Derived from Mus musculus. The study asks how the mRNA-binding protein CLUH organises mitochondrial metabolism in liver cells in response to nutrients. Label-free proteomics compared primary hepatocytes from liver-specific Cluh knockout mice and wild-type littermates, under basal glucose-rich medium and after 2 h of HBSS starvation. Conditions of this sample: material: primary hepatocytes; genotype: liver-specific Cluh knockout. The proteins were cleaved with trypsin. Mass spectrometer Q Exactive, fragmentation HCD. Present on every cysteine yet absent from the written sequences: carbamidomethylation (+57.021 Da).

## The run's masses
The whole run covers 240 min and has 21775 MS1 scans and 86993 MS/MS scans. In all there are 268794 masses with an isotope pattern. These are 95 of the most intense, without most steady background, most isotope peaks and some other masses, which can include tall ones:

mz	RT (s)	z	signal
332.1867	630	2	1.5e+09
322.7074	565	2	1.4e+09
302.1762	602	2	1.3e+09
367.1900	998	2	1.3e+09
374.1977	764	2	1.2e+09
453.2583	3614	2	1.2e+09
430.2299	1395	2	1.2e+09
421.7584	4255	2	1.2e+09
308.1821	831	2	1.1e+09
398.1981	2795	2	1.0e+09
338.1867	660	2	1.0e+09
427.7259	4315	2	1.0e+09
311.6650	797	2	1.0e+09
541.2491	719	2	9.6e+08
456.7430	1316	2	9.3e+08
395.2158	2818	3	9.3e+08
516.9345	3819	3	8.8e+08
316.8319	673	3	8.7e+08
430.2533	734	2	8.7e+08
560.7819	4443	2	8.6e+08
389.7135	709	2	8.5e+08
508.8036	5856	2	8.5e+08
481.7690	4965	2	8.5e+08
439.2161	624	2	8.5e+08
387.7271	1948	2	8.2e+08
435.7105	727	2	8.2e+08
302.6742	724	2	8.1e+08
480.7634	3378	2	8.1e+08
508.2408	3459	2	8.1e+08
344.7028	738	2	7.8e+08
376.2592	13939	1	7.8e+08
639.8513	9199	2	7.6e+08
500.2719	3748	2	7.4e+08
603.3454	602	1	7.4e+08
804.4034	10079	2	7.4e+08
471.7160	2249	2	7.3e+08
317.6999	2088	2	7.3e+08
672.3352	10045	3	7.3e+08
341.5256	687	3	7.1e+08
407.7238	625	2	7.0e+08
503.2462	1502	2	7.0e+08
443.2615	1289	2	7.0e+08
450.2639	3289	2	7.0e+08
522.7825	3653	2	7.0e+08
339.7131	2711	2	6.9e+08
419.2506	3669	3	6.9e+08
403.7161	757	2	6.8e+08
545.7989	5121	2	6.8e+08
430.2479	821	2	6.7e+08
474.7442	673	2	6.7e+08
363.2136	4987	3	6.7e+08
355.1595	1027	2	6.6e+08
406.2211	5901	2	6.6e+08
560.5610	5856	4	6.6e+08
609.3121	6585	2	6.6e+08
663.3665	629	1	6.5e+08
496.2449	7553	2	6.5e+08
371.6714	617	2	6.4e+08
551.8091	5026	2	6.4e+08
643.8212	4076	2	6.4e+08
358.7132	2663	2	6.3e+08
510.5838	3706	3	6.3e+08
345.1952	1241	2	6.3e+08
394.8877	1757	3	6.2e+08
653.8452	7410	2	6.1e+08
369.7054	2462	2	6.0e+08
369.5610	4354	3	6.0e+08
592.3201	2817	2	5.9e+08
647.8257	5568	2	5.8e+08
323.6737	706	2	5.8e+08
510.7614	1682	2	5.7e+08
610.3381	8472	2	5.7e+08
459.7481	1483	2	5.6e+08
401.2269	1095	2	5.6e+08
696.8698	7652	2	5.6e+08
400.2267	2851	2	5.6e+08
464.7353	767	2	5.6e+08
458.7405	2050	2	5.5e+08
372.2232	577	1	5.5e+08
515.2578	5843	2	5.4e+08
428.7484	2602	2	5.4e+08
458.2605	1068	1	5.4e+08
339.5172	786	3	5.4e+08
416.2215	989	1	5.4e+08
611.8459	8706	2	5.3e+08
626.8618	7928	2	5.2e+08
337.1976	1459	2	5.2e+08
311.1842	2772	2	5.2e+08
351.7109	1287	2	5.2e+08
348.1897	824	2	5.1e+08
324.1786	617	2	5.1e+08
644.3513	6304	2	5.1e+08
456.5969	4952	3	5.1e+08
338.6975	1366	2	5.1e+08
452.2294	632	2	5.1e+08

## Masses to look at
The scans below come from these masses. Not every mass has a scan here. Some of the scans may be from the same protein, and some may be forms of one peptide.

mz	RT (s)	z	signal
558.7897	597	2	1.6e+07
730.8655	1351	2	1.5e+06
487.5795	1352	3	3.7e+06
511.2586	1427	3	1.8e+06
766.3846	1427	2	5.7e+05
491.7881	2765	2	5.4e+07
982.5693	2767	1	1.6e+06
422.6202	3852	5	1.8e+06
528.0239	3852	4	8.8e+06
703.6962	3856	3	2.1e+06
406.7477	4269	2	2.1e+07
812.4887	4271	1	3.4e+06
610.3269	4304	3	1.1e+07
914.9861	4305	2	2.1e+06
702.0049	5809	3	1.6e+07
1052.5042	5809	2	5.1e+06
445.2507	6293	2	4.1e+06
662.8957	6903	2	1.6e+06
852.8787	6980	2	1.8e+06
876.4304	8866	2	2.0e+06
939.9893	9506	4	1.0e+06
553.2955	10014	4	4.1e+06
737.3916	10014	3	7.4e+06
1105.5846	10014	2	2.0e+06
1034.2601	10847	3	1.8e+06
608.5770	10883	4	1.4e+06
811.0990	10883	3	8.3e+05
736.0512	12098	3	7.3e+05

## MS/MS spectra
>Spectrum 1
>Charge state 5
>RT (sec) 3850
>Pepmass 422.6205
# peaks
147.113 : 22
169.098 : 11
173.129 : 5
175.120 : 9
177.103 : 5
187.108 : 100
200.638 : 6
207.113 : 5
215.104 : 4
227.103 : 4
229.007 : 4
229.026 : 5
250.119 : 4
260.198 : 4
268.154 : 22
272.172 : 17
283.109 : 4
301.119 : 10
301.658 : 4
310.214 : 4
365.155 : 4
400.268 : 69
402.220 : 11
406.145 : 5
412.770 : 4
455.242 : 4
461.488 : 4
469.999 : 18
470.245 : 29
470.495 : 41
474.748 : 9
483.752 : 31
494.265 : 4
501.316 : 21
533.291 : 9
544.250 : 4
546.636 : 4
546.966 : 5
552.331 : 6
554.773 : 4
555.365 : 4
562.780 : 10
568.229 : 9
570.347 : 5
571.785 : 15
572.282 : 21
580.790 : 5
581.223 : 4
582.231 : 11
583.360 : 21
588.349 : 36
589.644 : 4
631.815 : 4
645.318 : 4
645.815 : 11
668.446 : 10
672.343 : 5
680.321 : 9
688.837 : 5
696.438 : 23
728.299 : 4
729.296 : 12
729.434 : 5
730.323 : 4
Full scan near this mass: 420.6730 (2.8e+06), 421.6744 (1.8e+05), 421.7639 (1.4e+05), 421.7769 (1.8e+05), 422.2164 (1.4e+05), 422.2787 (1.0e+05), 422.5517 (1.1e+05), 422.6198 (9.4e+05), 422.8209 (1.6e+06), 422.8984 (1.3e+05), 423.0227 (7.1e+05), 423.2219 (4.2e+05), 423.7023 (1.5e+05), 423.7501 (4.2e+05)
Candidate peptides:
1. DVQEFRKPEASSFSTPRK	0.90
From: Ribosomal L1 domain-containing protein 1 (Rsl1d1, Q8BVY0)
Peak annotations: a2 (187.108); y3 (400.268); y5 (588.349); y1 (147.113); y4 (501.316); y3++ (200.638); y14+++ isotope (546.966); y8++ (455.242); y14+++ (546.636); y15+++ (589.644); b2 (215.104)

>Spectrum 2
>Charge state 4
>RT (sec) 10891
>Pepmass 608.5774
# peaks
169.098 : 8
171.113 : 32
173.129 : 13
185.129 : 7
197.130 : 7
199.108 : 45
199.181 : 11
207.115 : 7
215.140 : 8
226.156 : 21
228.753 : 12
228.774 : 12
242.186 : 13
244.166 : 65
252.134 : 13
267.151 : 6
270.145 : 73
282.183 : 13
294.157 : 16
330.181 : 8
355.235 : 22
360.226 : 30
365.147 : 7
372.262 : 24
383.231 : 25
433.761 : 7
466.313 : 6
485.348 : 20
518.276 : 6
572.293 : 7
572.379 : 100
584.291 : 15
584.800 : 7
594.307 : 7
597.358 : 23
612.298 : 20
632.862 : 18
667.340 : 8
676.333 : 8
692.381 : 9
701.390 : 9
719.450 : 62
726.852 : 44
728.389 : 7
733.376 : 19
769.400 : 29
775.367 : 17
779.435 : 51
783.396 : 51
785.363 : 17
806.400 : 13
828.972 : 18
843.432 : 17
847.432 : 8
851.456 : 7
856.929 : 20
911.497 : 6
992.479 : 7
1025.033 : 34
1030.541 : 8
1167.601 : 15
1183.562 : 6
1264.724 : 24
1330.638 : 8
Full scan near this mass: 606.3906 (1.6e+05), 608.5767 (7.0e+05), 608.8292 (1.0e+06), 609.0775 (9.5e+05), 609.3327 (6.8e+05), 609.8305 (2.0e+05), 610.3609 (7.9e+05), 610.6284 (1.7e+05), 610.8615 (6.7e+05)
Candidate peptides:
1. TPALGGDYVGVHPMGLFFSLKPK	0.99
From: Acyl-coenzyme A amino acid N-acyltransferase 2 (Acnat2, Q8BGG9) (or a close relative)
Peak annotations: y5 (572.379); b3 (270.145); y2 (244.166); y6 (719.450); y14++ (779.435); b16++ (783.396); b2 (199.108); b15++ (726.852); y19++ (1025.033); a2 (171.113); y6++ (360.226); b4 (383.231); y11 (1264.724); y3 (372.262); y3-NH3 (355.235); y2-H2O (226.156); b7 (612.298); b17++ (856.929); y4 (485.348); y15++ (828.972); y11++ (632.862); b8 (775.367); internal-GVH (294.157); b12++ (584.291); internal-PAL (282.183); internal-LK (242.186); b3-H2O (252.134); y12-H2O++ (692.381); y12++ (701.390); internal-PA (169.098); y7++ (433.761); internal-AL (185.129)

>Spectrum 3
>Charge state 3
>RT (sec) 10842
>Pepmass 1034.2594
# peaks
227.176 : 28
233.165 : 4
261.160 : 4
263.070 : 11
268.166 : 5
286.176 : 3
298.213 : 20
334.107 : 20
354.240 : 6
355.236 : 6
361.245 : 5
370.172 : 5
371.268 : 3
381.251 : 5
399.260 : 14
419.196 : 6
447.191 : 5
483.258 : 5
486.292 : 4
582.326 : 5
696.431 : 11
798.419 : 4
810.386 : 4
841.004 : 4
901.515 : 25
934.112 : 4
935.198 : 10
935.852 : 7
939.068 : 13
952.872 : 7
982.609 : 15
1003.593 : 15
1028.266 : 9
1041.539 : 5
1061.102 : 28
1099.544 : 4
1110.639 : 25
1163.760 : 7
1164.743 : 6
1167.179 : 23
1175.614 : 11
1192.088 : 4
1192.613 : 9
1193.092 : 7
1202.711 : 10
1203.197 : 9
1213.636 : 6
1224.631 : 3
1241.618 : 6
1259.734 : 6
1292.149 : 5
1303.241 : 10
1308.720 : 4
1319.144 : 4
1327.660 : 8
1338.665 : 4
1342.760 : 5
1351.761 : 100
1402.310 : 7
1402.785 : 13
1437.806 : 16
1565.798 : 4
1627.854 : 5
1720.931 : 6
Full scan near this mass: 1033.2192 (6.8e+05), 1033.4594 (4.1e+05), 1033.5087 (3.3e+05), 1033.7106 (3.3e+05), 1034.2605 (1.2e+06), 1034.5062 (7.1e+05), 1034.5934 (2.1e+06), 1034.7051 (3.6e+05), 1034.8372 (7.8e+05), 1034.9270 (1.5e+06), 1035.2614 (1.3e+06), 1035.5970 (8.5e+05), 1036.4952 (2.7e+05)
Candidate peptides:
1. LIATPSNALVDEPVSIRATGLPPSQIVTIK	0.90
From: Acyl-coenzyme A amino acid N-acyltransferase 2 (Acnat2, Q8BGG9) (or a close relative)
Peak annotations: y26++ (1351.761); b2 (227.176); y20++ (1061.102); y21++ (1110.639); y22++ (1167.179); b3 (298.213); y28++ (1437.806); y9 (982.609); y19++ (1003.593); b4 (399.260); y18++ (939.068); y23++ (1202.711); y25++ (1303.241); y27+++ (935.198); parent-H2O+++ (1028.266); y24++ (1259.734); internal-PSNA (370.172); internal-GLP (268.166); internal-PSNAL (483.258); y26-H2O++ (1342.760); y3 (361.245); b4-H2O (381.251); internal-PSNALV (582.326); y16++ (841.004); b12 (1224.631); a4 (371.268); internal-IAT (286.176)

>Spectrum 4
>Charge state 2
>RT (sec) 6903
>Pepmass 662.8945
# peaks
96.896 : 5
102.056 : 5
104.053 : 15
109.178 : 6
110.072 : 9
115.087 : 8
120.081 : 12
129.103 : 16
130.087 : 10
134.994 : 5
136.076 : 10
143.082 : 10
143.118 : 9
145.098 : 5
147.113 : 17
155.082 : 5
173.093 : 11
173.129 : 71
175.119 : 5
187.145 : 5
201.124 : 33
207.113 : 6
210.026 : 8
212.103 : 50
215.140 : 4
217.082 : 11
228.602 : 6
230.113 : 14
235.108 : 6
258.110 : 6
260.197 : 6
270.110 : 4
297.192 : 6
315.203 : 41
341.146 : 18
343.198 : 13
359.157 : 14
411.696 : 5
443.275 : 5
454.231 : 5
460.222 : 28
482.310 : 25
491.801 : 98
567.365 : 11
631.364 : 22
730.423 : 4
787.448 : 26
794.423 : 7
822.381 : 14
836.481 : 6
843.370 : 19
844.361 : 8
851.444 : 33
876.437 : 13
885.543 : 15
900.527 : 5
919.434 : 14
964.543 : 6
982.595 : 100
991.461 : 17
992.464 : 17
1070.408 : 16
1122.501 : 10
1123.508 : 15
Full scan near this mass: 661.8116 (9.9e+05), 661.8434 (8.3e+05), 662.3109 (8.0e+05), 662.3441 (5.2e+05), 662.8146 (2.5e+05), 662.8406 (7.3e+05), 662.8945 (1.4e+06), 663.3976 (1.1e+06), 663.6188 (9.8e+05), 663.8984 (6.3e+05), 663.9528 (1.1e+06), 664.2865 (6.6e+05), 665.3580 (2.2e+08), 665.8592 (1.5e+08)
Candidate peptides:
1. ATGLPPSQIVTIK	0.99
From: Acyl-coenzyme A amino acid N-acyltransferase 2 (Acnat2, Q8BGG9) (or a close relative)
Peak annotations: y9 (982.595); y9++ (491.801); b3-H2O (212.103); a4 (315.203); y1 (147.113); y1-H2O (129.103); y8 (885.543); b3 (230.113); b4 (343.198); b2 (173.093); y1-NH3 (130.087); y2 (260.197); b10 (964.543); b2-H2O (155.082); y8++ (443.275); a2 (145.098)
Likely co-fragmented peptide: AADTIGYPVM[+15.9949]IR (2+), giving b2 (143.082); y1 (175.119); b3 (258.110); b4 (359.157); y5 (631.364); y6 (794.423); y7 (851.444)

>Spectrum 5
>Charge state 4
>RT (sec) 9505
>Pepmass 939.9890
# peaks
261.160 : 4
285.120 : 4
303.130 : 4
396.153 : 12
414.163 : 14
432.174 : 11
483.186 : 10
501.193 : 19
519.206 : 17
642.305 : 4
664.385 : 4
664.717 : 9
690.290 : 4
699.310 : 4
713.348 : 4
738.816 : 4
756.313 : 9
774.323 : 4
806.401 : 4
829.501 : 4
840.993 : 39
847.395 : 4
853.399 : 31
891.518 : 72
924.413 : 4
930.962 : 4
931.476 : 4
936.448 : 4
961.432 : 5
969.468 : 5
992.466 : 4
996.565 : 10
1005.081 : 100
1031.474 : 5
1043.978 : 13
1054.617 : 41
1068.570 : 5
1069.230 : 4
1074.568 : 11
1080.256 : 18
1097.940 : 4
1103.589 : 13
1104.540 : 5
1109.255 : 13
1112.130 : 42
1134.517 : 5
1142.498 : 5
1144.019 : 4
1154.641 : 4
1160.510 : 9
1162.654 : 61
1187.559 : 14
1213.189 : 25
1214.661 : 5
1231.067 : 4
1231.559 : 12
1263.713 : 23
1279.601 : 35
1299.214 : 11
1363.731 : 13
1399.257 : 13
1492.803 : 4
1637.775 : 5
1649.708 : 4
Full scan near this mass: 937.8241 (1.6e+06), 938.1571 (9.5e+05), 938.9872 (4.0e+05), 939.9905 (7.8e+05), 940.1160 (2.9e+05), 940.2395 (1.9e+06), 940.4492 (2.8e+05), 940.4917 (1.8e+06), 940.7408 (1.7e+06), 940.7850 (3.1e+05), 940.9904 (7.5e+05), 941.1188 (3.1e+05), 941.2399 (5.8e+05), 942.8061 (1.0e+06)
Candidate peptides:
1. GSASESPSASVAEATTTDVQVTPTALLQLDREQIRK	0.90
From: Ribosomal L1 domain-containing protein 1 (Rsl1d1, Q8BVY0)
Peak annotations: y17++ (1005.081); y15++ (891.518); y20++ (1162.654); y19++ (1112.130); y18++ (1054.617); y14++ (840.993); y21++ (1213.189); y22++ (1263.713); b6-H2O (501.193); y30+++ (1080.256); b6 (519.206); b5-H2O (414.163); y24++ (1363.731); y31+++ (1109.255); y25++ (1399.257); b14 (1231.559); b5 (432.174); y23++ (1299.214); y17-NH3++ (996.565); b13 (1160.510); b9-H2O (756.313); b13-H2O (1142.498); b12 (1031.474); b4 (303.130); b9 (774.323); y6 (829.501); b4-H2O (285.120); b18 (1649.708)

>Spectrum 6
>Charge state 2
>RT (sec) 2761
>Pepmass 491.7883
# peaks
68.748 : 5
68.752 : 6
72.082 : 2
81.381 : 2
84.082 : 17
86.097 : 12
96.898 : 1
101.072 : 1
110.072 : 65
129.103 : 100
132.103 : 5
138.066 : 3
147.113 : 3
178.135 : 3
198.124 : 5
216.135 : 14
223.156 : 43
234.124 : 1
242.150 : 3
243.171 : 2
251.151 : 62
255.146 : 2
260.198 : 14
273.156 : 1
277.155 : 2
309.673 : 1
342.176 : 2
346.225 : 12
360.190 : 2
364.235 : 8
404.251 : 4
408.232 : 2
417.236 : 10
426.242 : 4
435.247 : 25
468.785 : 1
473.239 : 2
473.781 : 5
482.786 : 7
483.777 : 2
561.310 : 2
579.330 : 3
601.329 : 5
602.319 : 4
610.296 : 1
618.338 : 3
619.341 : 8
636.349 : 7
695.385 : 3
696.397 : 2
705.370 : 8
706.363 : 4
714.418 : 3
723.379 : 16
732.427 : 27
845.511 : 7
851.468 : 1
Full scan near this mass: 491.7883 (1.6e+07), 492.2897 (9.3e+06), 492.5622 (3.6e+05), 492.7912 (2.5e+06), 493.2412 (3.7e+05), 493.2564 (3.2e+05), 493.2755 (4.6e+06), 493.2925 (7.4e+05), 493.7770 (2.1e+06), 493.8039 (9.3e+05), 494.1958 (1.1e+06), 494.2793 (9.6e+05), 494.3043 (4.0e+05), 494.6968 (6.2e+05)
Candidate peptides:
1. HLLQSGSKL	0.99
From: Acyl-coenzyme A amino acid N-acyltransferase 2 (Acnat2, Q8BGG9) (or a close relative)
Peak annotations: H immonium (110.072); b2 (251.151); a2 (223.156); y7 (732.427); K-NH3 immonium (84.082); b7 (723.379); y2 (260.198); internal-SK (216.135); L/I immonium (86.097); b3-H2O (346.225); b8-H2O++ (417.236); b7-H2O (705.370); y6 (619.341); b3 (364.235); parent-H2O++ (482.786); y8 (845.511); b6 (636.349); y1 (132.103); y6-H2O (601.329); internal-SK-H2O (198.124); b8++ (426.242); y6-NH3 (602.319); y4 (404.251); b5 (579.330); a7 (695.385); y7-H2O (714.418); internal-LQ (242.150); b6-H2O (618.338); internal-GSK-H2O (255.146); internal-SGSK (360.190); y2-NH3 (243.171); b8 (851.468); internal-GSK (273.156); b6-H2O++ (309.673); Q immonium (101.072)

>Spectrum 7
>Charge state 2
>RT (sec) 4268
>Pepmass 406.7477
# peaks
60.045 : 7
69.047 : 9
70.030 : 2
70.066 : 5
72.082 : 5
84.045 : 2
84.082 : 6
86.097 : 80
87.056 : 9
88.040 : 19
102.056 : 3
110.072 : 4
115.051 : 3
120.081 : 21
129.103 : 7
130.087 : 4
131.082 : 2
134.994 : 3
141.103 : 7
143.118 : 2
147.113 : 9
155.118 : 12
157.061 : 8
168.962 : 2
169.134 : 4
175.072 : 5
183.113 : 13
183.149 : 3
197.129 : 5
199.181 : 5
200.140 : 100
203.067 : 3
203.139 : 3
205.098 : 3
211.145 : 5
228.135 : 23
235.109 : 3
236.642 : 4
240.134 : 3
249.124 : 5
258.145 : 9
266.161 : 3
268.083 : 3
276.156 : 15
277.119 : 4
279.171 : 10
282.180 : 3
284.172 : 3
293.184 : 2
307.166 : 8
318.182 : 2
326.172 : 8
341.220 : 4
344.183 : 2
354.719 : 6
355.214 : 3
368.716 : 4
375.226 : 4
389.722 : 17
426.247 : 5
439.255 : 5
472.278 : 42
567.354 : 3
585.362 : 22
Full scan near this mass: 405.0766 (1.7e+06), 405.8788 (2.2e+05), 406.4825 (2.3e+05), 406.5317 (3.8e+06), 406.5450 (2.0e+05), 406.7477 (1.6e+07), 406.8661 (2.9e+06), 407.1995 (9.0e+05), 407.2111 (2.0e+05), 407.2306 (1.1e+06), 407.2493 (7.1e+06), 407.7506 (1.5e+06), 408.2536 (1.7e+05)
Candidate peptides:
1. NILPVEK	0.98
From: Acyl-coenzyme A amino acid N-acyltransferase 2 (Acnat2, Q8BGG9) (or a close relative)
Peak annotations: a2 (200.140); L/I immonium (86.097); y4 (472.278); b2 (228.135); y5 (585.362); y2 (276.156); y2-H2O (258.145); y1 (147.113); a1 (87.056); internal-PVE (326.172); y1-H2O (129.103); K-NH3 immonium (84.082); P immonium (70.066); V immonium (72.082); internal-LP (211.145); internal-PV (197.129); internal-LPVE (439.255); y3 (375.226); y1-NH3 (130.087); b3 (341.220); y4++ (236.642); internal-PV-CO (169.134); E immonium (102.056); internal-LP-CO (183.149); y5-H2O (567.354); y5++ (293.184); E-H2O immonium (84.045)

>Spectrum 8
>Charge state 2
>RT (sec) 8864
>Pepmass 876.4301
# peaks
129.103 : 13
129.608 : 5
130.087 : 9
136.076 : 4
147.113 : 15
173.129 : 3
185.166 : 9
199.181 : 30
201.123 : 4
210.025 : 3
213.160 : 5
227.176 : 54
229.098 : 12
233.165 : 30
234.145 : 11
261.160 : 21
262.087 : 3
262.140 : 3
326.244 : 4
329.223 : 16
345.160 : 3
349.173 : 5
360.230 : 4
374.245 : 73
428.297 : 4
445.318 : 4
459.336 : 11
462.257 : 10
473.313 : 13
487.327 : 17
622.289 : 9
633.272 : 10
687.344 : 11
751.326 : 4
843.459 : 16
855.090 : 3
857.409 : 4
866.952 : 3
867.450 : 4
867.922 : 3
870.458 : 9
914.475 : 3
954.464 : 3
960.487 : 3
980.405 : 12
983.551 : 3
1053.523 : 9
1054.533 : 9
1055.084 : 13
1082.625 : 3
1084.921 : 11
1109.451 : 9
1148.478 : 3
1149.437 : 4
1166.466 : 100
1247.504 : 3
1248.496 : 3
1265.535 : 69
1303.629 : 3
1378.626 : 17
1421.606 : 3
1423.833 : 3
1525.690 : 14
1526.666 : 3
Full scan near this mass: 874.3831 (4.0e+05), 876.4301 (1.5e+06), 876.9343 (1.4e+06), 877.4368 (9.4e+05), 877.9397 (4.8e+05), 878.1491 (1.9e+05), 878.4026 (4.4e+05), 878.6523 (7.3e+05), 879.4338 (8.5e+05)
Candidate peptides:
1. ILFIVGENDECLDSK	0.99
From: Acyl-coenzyme A amino acid N-acyltransferase 2 (Acnat2, Q8BGG9)
Peak annotations: y10 (1166.466); b3 (374.245); y11 (1265.535); b2 (227.176); internal-LF-CO (233.165); a2 (199.181); internal-LF (261.160); b4 (487.327); y12 (1378.626); y1 (147.113); y13 (1525.690); y1-H2O (129.103); internal-LFIV (473.313); y8 (980.405); a4 (459.336); y2 (234.145); y4 (462.257); y11++ (633.272); internal-IV-CO (185.166); y9 (1109.451); y1-NH3 (130.087); y5 (622.289); internal-IV (213.160); y3 (349.173); y6 (751.326); internal-FIV (360.230); y10-NH3 (1149.437); parent-NH3++ (867.922)

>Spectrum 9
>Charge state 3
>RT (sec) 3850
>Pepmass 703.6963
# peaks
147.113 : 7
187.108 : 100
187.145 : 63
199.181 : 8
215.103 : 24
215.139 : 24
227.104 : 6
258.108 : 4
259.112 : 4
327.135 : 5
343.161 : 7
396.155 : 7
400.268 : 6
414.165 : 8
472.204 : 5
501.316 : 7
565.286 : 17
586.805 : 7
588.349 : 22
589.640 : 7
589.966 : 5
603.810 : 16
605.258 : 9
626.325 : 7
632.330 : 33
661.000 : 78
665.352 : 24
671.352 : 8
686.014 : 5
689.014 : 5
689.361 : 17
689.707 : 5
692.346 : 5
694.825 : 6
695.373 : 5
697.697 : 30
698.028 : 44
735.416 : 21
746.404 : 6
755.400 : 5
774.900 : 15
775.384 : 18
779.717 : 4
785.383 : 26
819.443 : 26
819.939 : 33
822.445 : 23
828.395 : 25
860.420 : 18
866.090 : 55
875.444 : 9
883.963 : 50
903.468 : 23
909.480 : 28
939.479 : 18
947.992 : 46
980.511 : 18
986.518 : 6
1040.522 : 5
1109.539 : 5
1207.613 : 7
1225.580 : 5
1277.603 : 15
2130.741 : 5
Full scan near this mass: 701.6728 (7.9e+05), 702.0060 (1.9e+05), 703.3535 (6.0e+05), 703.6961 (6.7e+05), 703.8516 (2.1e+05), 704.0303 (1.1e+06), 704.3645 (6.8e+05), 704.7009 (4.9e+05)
The same neutral mass as scan 1, at another charge and at about the same time. The peaks in common include that scan's b2, y1, y3, y4 and y5.
Candidate peptides:
1. DVQEFRKPEASSFSTPRK	0.99
From: Ribosomal L1 domain-containing protein 1 (Rsl1d1, Q8BVY0)
Peak annotations: a2 (187.108); y15++ (883.963); y16++ (947.992); parent-NH3+++ (698.028); y16+++ (632.330); y14++ isotope (819.939); parent-H2O+++ (697.697); y8 (909.480); y14++ (819.443); b2 (215.103); y17+++ (665.352); y7 (822.445); b7 (903.468); y5 (588.349); y6 (735.416); y16-NH3++ (939.479); y9 (980.511); b9++ (565.286); y11++ (603.810); y15-NH3++ (875.444); y1 (147.113); b3 (343.161); y4 (501.316); y3 (400.268); internal-PE (227.104); b4 (472.204); internal-QE (258.108)

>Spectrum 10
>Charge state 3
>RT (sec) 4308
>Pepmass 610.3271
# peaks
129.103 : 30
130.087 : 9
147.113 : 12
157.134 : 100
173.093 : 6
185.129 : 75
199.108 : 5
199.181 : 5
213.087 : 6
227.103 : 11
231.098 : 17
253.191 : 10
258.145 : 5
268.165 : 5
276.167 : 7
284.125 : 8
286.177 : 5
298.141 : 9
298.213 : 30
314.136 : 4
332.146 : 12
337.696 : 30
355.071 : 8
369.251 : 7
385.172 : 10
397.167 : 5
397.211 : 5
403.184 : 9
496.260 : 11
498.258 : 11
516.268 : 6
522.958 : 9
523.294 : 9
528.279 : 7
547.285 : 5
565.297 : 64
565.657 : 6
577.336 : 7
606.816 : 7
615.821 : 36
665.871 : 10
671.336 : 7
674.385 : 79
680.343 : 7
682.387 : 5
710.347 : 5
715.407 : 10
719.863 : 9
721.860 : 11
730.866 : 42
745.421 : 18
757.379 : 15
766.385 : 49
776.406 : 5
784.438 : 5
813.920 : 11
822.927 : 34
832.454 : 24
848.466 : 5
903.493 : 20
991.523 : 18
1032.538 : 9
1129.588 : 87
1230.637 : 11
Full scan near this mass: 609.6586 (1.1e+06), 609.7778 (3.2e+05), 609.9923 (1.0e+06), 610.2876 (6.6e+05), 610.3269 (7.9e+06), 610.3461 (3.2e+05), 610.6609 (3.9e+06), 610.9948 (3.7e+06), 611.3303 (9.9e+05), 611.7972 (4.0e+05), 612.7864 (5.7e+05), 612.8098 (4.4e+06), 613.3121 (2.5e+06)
Candidate peptides:
1. ALLATETPEASAPGTSGKK	0.99
From: Ribosomal L1 domain-containing protein 1 (Rsl1d1, Q8BVY0)
Peak annotations: a2 (157.134); y12 (1129.588); y7 (674.385); b2 (185.129); y12++ (565.297); y16++ (766.385); y15++ (730.866); y13++ (615.821); y17++ (822.927); y1-H2O (129.103); b3 (298.213); y7++ (337.696); y9 (832.454); y10 (903.493); y8 (745.421); internal-TE (231.098); y16-H2O++ (757.379); internal-TET (332.146); y1 (147.113); internal-PE (227.103); y17-H2O++ (813.920); y13 (1230.637); y15-H2O++ (721.860); internal-PEAS (385.172); internal-ATET (403.184); internal-PEA (298.141); y11 (1032.538); y1-NH3 (130.087); internal-PGTSGK (528.279); y13-H2O++ (606.816); y14-H2O++ (671.336); y14++ (680.343); y6 (577.336); b4 (369.251); internal-AT (173.093); internal-TE-H2O (213.087); internal-LAT-H2O (268.165); internal-TP (199.108); internal-LAT (286.177); internal-TET-H2O (314.136)

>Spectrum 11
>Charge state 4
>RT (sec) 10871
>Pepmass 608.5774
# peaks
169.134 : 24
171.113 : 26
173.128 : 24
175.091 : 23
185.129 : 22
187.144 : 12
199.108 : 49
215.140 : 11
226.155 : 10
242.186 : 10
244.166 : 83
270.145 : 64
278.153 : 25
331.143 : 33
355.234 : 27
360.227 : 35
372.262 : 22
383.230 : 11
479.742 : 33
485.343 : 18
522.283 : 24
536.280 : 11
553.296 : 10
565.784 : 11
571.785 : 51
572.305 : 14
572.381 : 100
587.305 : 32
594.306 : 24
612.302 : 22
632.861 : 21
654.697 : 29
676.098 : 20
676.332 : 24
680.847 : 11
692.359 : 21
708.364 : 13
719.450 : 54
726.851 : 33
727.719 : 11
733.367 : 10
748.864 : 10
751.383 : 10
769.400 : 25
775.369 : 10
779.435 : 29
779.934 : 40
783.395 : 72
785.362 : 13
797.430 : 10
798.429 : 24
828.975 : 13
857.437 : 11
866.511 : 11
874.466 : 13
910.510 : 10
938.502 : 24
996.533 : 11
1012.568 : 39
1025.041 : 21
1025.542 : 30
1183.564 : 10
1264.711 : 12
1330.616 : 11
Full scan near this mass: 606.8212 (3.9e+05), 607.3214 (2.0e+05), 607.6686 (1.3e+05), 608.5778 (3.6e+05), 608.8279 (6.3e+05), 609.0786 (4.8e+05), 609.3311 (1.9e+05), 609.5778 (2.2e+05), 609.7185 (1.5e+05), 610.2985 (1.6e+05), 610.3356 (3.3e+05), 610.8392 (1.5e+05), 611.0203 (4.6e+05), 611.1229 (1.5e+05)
Same precursor as scan 2 and at about the same time. Shared peaks include scan 2's y5, y6, y6++, y11, y11++, y14++, y15++ and y19++.
Candidate peptides:
1. TPALGGDYVGVHPMGLFFSLKPK	0.99
From: Acyl-coenzyme A amino acid N-acyltransferase 2 (Acnat2, Q8BGG9) (or a close relative)
Peak annotations: y5 (572.381); y2 (244.166); b16++ (783.395); b3 (270.145); y6 (719.450); b2 (199.108); y14++ isotope (779.934); y6++ (360.227); b15++ (726.851); y19++ isotope (1025.542); y14++ (779.435); y3-NH3 (355.234); a2 (171.113); b7 (612.302); y3 (372.262); internal-AL (185.129); y11++ (632.861); y19++ (1025.041); y4 (485.343); y15++ (828.975); y11 (1264.711); b4 (383.230); y18++ (996.533); y7 (866.511); b8 (775.369); y2-H2O (226.155); internal-LK (242.186); y16++ (910.510)

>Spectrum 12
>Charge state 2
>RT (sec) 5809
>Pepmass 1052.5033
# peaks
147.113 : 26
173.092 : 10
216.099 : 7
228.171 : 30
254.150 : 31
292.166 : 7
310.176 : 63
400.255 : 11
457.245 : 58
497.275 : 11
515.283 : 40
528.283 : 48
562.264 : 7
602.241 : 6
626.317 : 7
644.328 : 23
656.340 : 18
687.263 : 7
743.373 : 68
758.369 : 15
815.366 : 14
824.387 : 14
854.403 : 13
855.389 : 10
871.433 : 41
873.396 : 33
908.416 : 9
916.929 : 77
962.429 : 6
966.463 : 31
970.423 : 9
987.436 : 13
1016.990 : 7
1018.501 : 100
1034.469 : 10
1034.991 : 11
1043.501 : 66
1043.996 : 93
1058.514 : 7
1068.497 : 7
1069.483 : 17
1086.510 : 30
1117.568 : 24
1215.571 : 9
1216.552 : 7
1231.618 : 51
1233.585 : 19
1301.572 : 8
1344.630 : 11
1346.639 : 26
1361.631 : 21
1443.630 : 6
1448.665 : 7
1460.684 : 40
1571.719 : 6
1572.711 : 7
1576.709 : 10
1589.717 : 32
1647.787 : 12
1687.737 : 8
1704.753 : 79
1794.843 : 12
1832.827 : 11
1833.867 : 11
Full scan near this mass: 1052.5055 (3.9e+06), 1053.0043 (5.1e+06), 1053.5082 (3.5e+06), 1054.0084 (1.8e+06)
Candidate peptides:
1. ATVKDENDNVFQSQAFYK	0.99
From: Acyl-coenzyme A amino acid N-acyltransferase 2 (Acnat2, Q8BGG9) (or a close relative)
Peak annotations: y8 (1018.501); parent-NH3++ (1043.996); y14 (1704.753); y15++ (916.929); y6 (743.373); parent-H2O++ (1043.501); y2 (310.176); y3 (457.245); y10 (1231.618); y4 (528.283); y7 (871.433); y12 (1460.684); b5 (515.283); b8 (873.396); y13 (1589.717); b3-H2O (254.150); y16++ (966.463); b10 (1086.510); internal-VK (228.171); y1 (147.113); y11 (1346.639); y9 (1117.568); b6 (644.328); b12 (1361.631); b11 (1233.585); y5 (656.340); b10-NH3 (1069.483); b7 (758.369); b15++ (824.387); y7-NH3 (854.403); b9 (987.436); b16 (1794.843); b5-H2O (497.275); b4 (400.255); b2 (173.092); b8-H2O (855.389); b11-H2O (1215.571); y15-NH3++ (908.416); y14-NH3 (1687.737); y13-NH3 (1572.711); internal-QS (216.099); a10 (1058.514); b10-H2O (1068.497); b13 (1448.665); b11-NH3 (1216.552); b6-H2O (626.317); y2-H2O (292.166); y17++ (1016.990); y13-H2O (1571.719)

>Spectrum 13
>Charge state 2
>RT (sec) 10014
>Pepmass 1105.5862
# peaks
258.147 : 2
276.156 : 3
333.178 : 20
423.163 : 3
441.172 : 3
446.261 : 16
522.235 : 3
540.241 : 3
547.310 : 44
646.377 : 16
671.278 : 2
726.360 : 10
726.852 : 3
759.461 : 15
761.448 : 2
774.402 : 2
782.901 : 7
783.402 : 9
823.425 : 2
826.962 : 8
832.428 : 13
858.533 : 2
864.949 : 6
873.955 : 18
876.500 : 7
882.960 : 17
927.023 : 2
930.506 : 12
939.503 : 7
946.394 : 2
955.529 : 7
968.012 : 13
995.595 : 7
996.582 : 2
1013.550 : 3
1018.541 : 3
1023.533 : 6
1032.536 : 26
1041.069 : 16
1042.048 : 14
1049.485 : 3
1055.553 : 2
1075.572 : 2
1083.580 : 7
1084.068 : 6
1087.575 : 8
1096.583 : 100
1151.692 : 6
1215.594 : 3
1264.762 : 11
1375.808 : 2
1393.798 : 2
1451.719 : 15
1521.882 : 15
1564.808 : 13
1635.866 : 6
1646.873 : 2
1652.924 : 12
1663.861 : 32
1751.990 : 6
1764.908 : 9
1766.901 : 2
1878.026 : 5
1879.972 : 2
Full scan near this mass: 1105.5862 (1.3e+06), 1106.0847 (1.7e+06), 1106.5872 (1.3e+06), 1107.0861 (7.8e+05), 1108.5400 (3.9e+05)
Candidate peptides:
1. EGNGTVMGAEIRHVLVTLGEK	0.99
From: Myosin light polypeptide 6 (Myl6, Q60605)
Peak annotations: parent-H2O++ (1096.583); y5 (547.310); b16 (1663.861); b20++ (1032.536); y3 (333.178); b17-H2O++ (873.955); b17++ (882.960); y20++ (1041.069); y4 (446.261); y6 (646.377); b14 (1451.719); y14 (1521.882); y7 (759.461); b15 (1564.808); b16++ (832.428); b19++ (968.012); b18-H2O++ (930.506); y15 (1652.924); y11 (1264.762); b14++ (726.360); b15++ isotope (783.402); b17 (1764.908); y15++ (826.962); b18++ (939.503); y9 (995.595); b15++ (782.901); y18++ (955.529); y16++ (876.500); b20-H2O++ (1023.533); a16 (1635.866); y10 (1151.692); y16 (1751.990); b18 (1878.026); b6-H2O (540.241); b12 (1215.594); y2 (276.156); b5-H2O (441.172); b16-H2O++ (823.425); y14++ (761.448); y12-H2O (1375.808); b7-H2O (671.278); b10 (946.394); y17++ (927.023); y2-H2O (258.147); y8 (858.533)

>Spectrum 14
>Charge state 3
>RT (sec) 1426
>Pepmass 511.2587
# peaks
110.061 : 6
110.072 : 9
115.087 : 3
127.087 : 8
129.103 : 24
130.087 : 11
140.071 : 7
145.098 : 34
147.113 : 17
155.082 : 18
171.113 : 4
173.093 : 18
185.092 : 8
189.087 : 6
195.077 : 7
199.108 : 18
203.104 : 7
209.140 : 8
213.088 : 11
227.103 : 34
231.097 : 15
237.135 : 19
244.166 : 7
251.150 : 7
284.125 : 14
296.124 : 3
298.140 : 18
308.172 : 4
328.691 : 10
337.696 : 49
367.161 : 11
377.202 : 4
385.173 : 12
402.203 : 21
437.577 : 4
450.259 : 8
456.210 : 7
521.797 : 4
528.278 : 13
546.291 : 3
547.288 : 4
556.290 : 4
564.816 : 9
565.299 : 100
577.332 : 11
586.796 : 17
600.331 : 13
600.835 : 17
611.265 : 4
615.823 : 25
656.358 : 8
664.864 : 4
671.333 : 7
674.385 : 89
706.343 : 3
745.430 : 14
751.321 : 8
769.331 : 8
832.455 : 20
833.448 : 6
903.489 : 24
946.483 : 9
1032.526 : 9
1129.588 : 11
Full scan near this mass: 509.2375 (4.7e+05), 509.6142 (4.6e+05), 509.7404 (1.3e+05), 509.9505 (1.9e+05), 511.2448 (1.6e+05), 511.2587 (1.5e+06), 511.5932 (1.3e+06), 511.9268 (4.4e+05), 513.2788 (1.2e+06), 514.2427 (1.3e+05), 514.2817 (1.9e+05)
Against scan 10, this peptide measures about 297.21 Da lighter. The peaks in common include that scan's y7, y7++, y9, y10, y11, y12, y12++ and y13++.
Candidate peptides:
1. ATETPEASAPGTSGKK	0.99
From: Ribosomal L1 domain-containing protein 1 (Rsl1d1, Q8BVY0)
Peak annotations: y12++ (565.299); y7 (674.385); y7++ (337.696); internal-PE (227.103); a2 (145.098); y13++ (615.823); y10 (903.489); y1-H2O (129.103); y9 (832.455); internal-TP (199.108); internal-PEA (298.140); b2 (173.093); b2-H2O (155.082); y1 (147.113); internal-TE (231.097); b3-H2O (284.125); internal-PGTSGK (528.278); b4-H2O (385.173); y12 (1129.588); y1-NH3 (130.087); internal-TE-H2O (213.088); y6 (577.332); y7-H2O++ (328.691); y11 (1032.526); y14-H2O++ (671.333); internal-TE-CO (203.104); internal-PEASA (456.210); internal-TS (189.087); y12-H2O++ (556.290); internal-TP-CO (171.113); b6-H2O (611.265)

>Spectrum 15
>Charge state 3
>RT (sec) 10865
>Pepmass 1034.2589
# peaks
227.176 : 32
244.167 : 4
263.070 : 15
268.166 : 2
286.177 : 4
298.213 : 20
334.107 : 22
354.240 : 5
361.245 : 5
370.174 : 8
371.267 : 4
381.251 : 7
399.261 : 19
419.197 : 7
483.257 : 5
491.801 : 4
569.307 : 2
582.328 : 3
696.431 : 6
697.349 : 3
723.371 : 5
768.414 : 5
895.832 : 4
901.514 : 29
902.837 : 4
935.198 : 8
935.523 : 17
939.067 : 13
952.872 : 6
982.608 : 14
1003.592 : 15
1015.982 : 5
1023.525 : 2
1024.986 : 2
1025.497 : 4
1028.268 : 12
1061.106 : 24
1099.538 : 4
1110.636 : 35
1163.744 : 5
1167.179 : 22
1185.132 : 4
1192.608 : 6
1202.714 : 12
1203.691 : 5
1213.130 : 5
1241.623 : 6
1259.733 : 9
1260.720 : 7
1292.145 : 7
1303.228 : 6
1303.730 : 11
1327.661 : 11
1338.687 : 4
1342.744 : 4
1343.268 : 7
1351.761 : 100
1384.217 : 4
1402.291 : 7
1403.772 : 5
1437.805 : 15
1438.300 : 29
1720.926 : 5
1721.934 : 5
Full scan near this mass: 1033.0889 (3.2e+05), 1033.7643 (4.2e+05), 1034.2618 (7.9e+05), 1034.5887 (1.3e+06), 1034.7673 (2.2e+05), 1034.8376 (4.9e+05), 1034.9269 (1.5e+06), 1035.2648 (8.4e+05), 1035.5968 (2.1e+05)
Same precursor as scan 3 and at about the same time. Shared peaks include that scan's y19++, y20++, y21++, y22++, y25++, y26++, y27+++ and y28++.
Candidate peptides:
1. LIATPSNALVDEPVSIRATGLPPSQIVTIK	0.90
From: Acyl-coenzyme A amino acid N-acyltransferase 2 (Acnat2, Q8BGG9) (or a close relative)
Peak annotations: y26++ (1351.761); y21++ (1110.636); b2 (227.176); y28++ isotope (1438.300); y20++ (1061.106); y22++ (1167.179); b3 (298.213); b4 (399.261); y28++ (1437.805); y19++ (1003.592); y18++ (939.067); parent-H2O+++ (1028.268); y25++ isotope (1303.730); y27+++ (935.198); internal-PSNA (370.174); y27++ (1402.291); b4-H2O (381.251); y25++ (1303.228); y3 (361.245); internal-PSNAL (483.257); y26-H2O++ (1342.744); y9++ (491.801); a4 (371.267); internal-IAT (286.177); internal-PSNALV (582.328); internal-GLP (268.166)

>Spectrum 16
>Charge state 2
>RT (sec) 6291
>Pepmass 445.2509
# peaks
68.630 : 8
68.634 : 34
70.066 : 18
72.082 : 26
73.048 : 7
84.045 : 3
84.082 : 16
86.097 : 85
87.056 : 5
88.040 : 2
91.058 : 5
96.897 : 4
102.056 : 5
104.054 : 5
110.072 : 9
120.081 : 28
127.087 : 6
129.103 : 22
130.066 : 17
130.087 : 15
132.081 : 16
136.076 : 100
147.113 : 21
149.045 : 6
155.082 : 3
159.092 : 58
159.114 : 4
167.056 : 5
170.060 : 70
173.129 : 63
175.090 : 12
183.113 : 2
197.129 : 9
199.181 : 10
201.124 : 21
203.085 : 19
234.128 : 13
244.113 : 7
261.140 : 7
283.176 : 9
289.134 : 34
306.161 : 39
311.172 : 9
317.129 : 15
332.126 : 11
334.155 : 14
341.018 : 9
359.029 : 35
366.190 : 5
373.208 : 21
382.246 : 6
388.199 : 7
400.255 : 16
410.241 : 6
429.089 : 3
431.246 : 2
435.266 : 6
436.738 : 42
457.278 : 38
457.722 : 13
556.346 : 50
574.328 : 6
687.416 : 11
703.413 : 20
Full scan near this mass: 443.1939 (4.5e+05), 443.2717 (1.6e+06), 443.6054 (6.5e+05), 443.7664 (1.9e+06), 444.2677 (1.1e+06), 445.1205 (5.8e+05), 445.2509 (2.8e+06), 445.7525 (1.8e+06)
Candidate peptides:
1. WFVGPGVK	0.99
From: Acyl-coenzyme A amino acid N-acyltransferase 2 (Acnat2, Q8BGG9) (or a close relative)
Peak annotations: W immonium (159.092); y6 (556.346); parent-NH3++ (436.738); a2 (306.161); y5 (457.278); F immonium (120.081); V immonium (72.082); y1-H2O (129.103); y1 (147.113); y7 (703.413); P immonium (70.066); K-NH3 immonium (84.082); y4 (400.255); y1-NH3 (130.087); b2 (334.155); internal-VGPG (311.172); y4-H2O (382.246)

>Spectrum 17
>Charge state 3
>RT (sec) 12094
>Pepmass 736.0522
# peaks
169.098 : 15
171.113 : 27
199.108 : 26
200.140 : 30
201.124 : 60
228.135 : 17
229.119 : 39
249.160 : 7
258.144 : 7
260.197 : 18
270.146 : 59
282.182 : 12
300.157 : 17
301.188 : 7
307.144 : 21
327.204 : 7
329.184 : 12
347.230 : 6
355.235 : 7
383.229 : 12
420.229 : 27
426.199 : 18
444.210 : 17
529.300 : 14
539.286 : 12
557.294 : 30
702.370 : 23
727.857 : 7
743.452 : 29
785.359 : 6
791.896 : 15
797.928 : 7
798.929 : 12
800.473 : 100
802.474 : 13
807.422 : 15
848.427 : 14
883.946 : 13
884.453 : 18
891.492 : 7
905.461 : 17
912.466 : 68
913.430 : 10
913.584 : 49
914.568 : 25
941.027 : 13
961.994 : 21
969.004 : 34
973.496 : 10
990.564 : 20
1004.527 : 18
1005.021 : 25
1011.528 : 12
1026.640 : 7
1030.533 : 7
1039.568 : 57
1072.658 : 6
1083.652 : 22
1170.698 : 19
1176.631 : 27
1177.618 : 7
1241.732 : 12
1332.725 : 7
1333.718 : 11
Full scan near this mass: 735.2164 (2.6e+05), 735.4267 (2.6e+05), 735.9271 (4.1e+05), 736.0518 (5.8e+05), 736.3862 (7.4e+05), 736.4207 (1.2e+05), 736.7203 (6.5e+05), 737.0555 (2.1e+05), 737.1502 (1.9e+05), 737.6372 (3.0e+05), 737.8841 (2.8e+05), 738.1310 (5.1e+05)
Against scan 2, the neutral mass is about 225.15 Da lighter. Recurring here: that scan's b2, b3 and b4. Shifted by that mass, divided by the ion's charge: scan 2's y4 to 260.197 (y2 here), y5 to 347.230 (y3 here), y11 to 1039.568 (y9 here), y19++ to 912.466 (y17++ here).
Candidate peptides:
1. TPALGGDYVGVHPMGLFFSLK	0.99
From: Acyl-coenzyme A amino acid N-acyltransferase 2 (Acnat2, Q8BGG9) (or a close relative)
Peak annotations: y17++ (912.466); b3 (270.146); y9 (1039.568); y18++ (969.004); a2 (171.113); y10 (1176.631); b2 (199.108); y19++ isotope (1005.021); y20+++ (702.370); y19++ (1004.527); y16++ isotope (884.453); y2 (260.197); internal-LGG (228.135); y16++ (883.946); internal-PAL (282.182); b4 (383.229); y12 isotope (1333.718); y12 (1332.725); a4 (355.235); y14++ (797.928); b11 (1030.533); y3 (347.230)

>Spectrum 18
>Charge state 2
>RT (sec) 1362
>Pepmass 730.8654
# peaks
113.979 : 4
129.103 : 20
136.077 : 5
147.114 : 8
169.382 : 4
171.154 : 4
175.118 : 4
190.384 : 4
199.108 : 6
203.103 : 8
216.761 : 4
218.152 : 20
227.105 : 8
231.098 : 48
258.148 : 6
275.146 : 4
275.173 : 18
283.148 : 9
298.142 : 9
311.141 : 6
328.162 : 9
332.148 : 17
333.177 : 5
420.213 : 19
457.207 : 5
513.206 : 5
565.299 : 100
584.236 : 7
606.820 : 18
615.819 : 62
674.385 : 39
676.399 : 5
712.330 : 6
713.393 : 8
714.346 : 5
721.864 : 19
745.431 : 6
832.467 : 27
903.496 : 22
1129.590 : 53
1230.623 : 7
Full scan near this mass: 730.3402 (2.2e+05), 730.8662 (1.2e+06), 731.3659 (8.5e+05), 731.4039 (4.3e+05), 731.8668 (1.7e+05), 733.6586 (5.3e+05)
Relative to scan 14, the neutral mass is about 71.04 Da lighter. Recurring here: scan 14's y1, y7, y9, y10, y12, y12++ and y13++.
Candidate peptides:
1. TETPEASAPGTSGKK	0.99
From: Ribosomal L1 domain-containing protein 1 (Rsl1d1, Q8BVY0)
Peak annotations: y12++ (565.299); y13++ (615.819); y12 (1129.590); b2 (231.098); y7 (674.385); y9 (832.467); y10 (903.496); y1-H2O (129.103); parent-H2O++ (721.864); y13-H2O++ (606.820); b3 (332.148); internal-PEA (298.142); internal-PE (227.105); a2 (203.103); y1 (147.114); y13 (1230.623); internal-TP (199.108); y8 (745.431)

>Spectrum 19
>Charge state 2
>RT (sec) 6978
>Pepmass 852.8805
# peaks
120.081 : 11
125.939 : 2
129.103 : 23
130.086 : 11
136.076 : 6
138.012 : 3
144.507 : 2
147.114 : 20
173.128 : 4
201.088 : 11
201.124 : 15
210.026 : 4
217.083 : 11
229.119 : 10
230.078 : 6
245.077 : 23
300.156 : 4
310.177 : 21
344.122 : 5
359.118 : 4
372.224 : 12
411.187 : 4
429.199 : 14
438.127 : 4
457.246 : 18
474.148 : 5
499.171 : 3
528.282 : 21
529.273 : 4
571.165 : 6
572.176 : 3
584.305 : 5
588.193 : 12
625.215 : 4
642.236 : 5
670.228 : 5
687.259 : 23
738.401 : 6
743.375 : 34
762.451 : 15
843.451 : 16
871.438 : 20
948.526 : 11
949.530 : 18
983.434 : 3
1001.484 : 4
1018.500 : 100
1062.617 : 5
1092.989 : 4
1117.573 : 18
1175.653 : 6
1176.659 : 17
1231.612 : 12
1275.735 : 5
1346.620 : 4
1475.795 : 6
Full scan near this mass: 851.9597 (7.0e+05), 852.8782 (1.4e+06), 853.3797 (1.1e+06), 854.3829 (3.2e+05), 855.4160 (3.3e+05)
Against scan 12, the neutral mass is about 399.25 Da lighter. Shared peaks include scan 12's y2, y3, y4, y6, y7, y8, y9 and y10. Shifted by that mass: scan 12's b6 to 245.077 (b2 here), b7 to 359.118 (b3 here), b8 to 474.148 (b4 here), b9 to 588.193 (b5 here), b10 to 687.259 (b6 here).
Candidate peptides:
1. DENDNVFQSQAFYK	0.99
From: Acyl-coenzyme A amino acid N-acyltransferase 2 (Acnat2, Q8BGG9) (or a close relative)
Peak annotations: y8 (1018.500); y6 (743.375); b2 (245.077); b6 (687.259); y1-H2O (129.103); y2 (310.177); y4 (528.282); y1 (147.114); y7 (871.438); y3 (457.246); y9 (1117.573); b5 (588.193); y10 (1231.612); F immonium (120.081); a2 (217.083); y1-NH3 (130.086); b5-NH3 (571.165); internal-ND (230.078); Y immonium (136.076); b4 (474.148); b6-NH3 (670.228); internal-NDN (344.122); b3 (359.118); y8-NH3 (1001.484)
Likely co-fragmented peptide: EVAEVNLWGTVRTTK (2+), giving b2 (229.119); b3 (300.156); b4 (429.199); y7 (762.451); y8 (948.526); y10 (1175.653)

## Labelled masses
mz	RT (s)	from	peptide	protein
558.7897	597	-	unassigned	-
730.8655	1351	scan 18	TETPEASAPGTSGKK	Rsl1d1
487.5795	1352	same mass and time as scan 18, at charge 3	TETPEASAPGTSGKK	Rsl1d1
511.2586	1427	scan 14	ATETPEASAPGTSGKK	Rsl1d1
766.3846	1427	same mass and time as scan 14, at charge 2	ATETPEASAPGTSGKK	Rsl1d1
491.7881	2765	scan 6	HLLQSGSKL	Acnat2 (or a close relative)
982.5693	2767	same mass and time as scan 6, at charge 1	HLLQSGSKL	Acnat2 (or a close relative)
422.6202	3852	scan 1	DVQEFRKPEASSFSTPRK	Rsl1d1
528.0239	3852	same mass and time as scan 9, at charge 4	DVQEFRKPEASSFSTPRK	Rsl1d1
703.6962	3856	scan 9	DVQEFRKPEASSFSTPRK	Rsl1d1
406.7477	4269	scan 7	NILPVEK	Acnat2 (or a close relative)
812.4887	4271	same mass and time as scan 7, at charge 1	NILPVEK	Acnat2 (or a close relative)
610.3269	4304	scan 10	ALLATETPEASAPGTSGKK	Rsl1d1
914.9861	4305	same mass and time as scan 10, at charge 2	ALLATETPEASAPGTSGKK	Rsl1d1
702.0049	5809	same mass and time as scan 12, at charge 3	ATVKDENDNVFQSQAFYK	Acnat2 (or a close relative)
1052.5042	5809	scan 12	ATVKDENDNVFQSQAFYK	Acnat2 (or a close relative)
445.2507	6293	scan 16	WFVGPGVK	Acnat2 (or a close relative)
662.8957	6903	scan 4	ATGLPPSQIVTIK	Acnat2 (or a close relative)
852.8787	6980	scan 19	DENDNVFQSQAFYK	Acnat2 (or a close relative)
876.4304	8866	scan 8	ILFIVGENDECLDSK	Acnat2
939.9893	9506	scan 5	GSASESPSASVAEATTTDVQVTPTALLQLDREQIRK	Rsl1d1
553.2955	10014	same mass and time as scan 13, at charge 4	EGNGTVMGAEIRHVLVTLGEK	Myl6
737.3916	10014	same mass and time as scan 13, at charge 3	EGNGTVMGAEIRHVLVTLGEK	Myl6
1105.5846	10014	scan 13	EGNGTVMGAEIRHVLVTLGEK	Myl6
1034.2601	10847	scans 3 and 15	LIATPSNALVDEPVSIRATGLPPSQIVTIK	Acnat2 (or a close relative)
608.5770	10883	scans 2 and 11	TPALGGDYVGVHPMGLFFSLKPK	Acnat2 (or a close relative)
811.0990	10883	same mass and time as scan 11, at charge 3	TPALGGDYVGVHPMGLFFSLKPK	Acnat2 (or a close relative)
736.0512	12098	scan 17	TPALGGDYVGVHPMGLFFSLK	Acnat2 (or a close relative)

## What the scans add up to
- Scans 1, 5, 9, 10, 14 and 18: 5 peptides of Ribosomal L1 domain-containing protein 1 (Rsl1d1, Q8BVY0). These scans cover residues 3-38, 393-411 and 415-432 of its 452 residues.
- Scans 2, 3, 4, 6, 7, 8, 11, 12, 15, 16, 17 and 19: 10 peptides of Acyl-coenzyme A amino acid N-acyltransferase 2 (Acnat2, Q8BGG9). These scans cover residues 5-52, 64-86, 131-138, 310-316, 321-335 and 412-420 of its 420 residues. 9 of the peptides could also come from a close relative.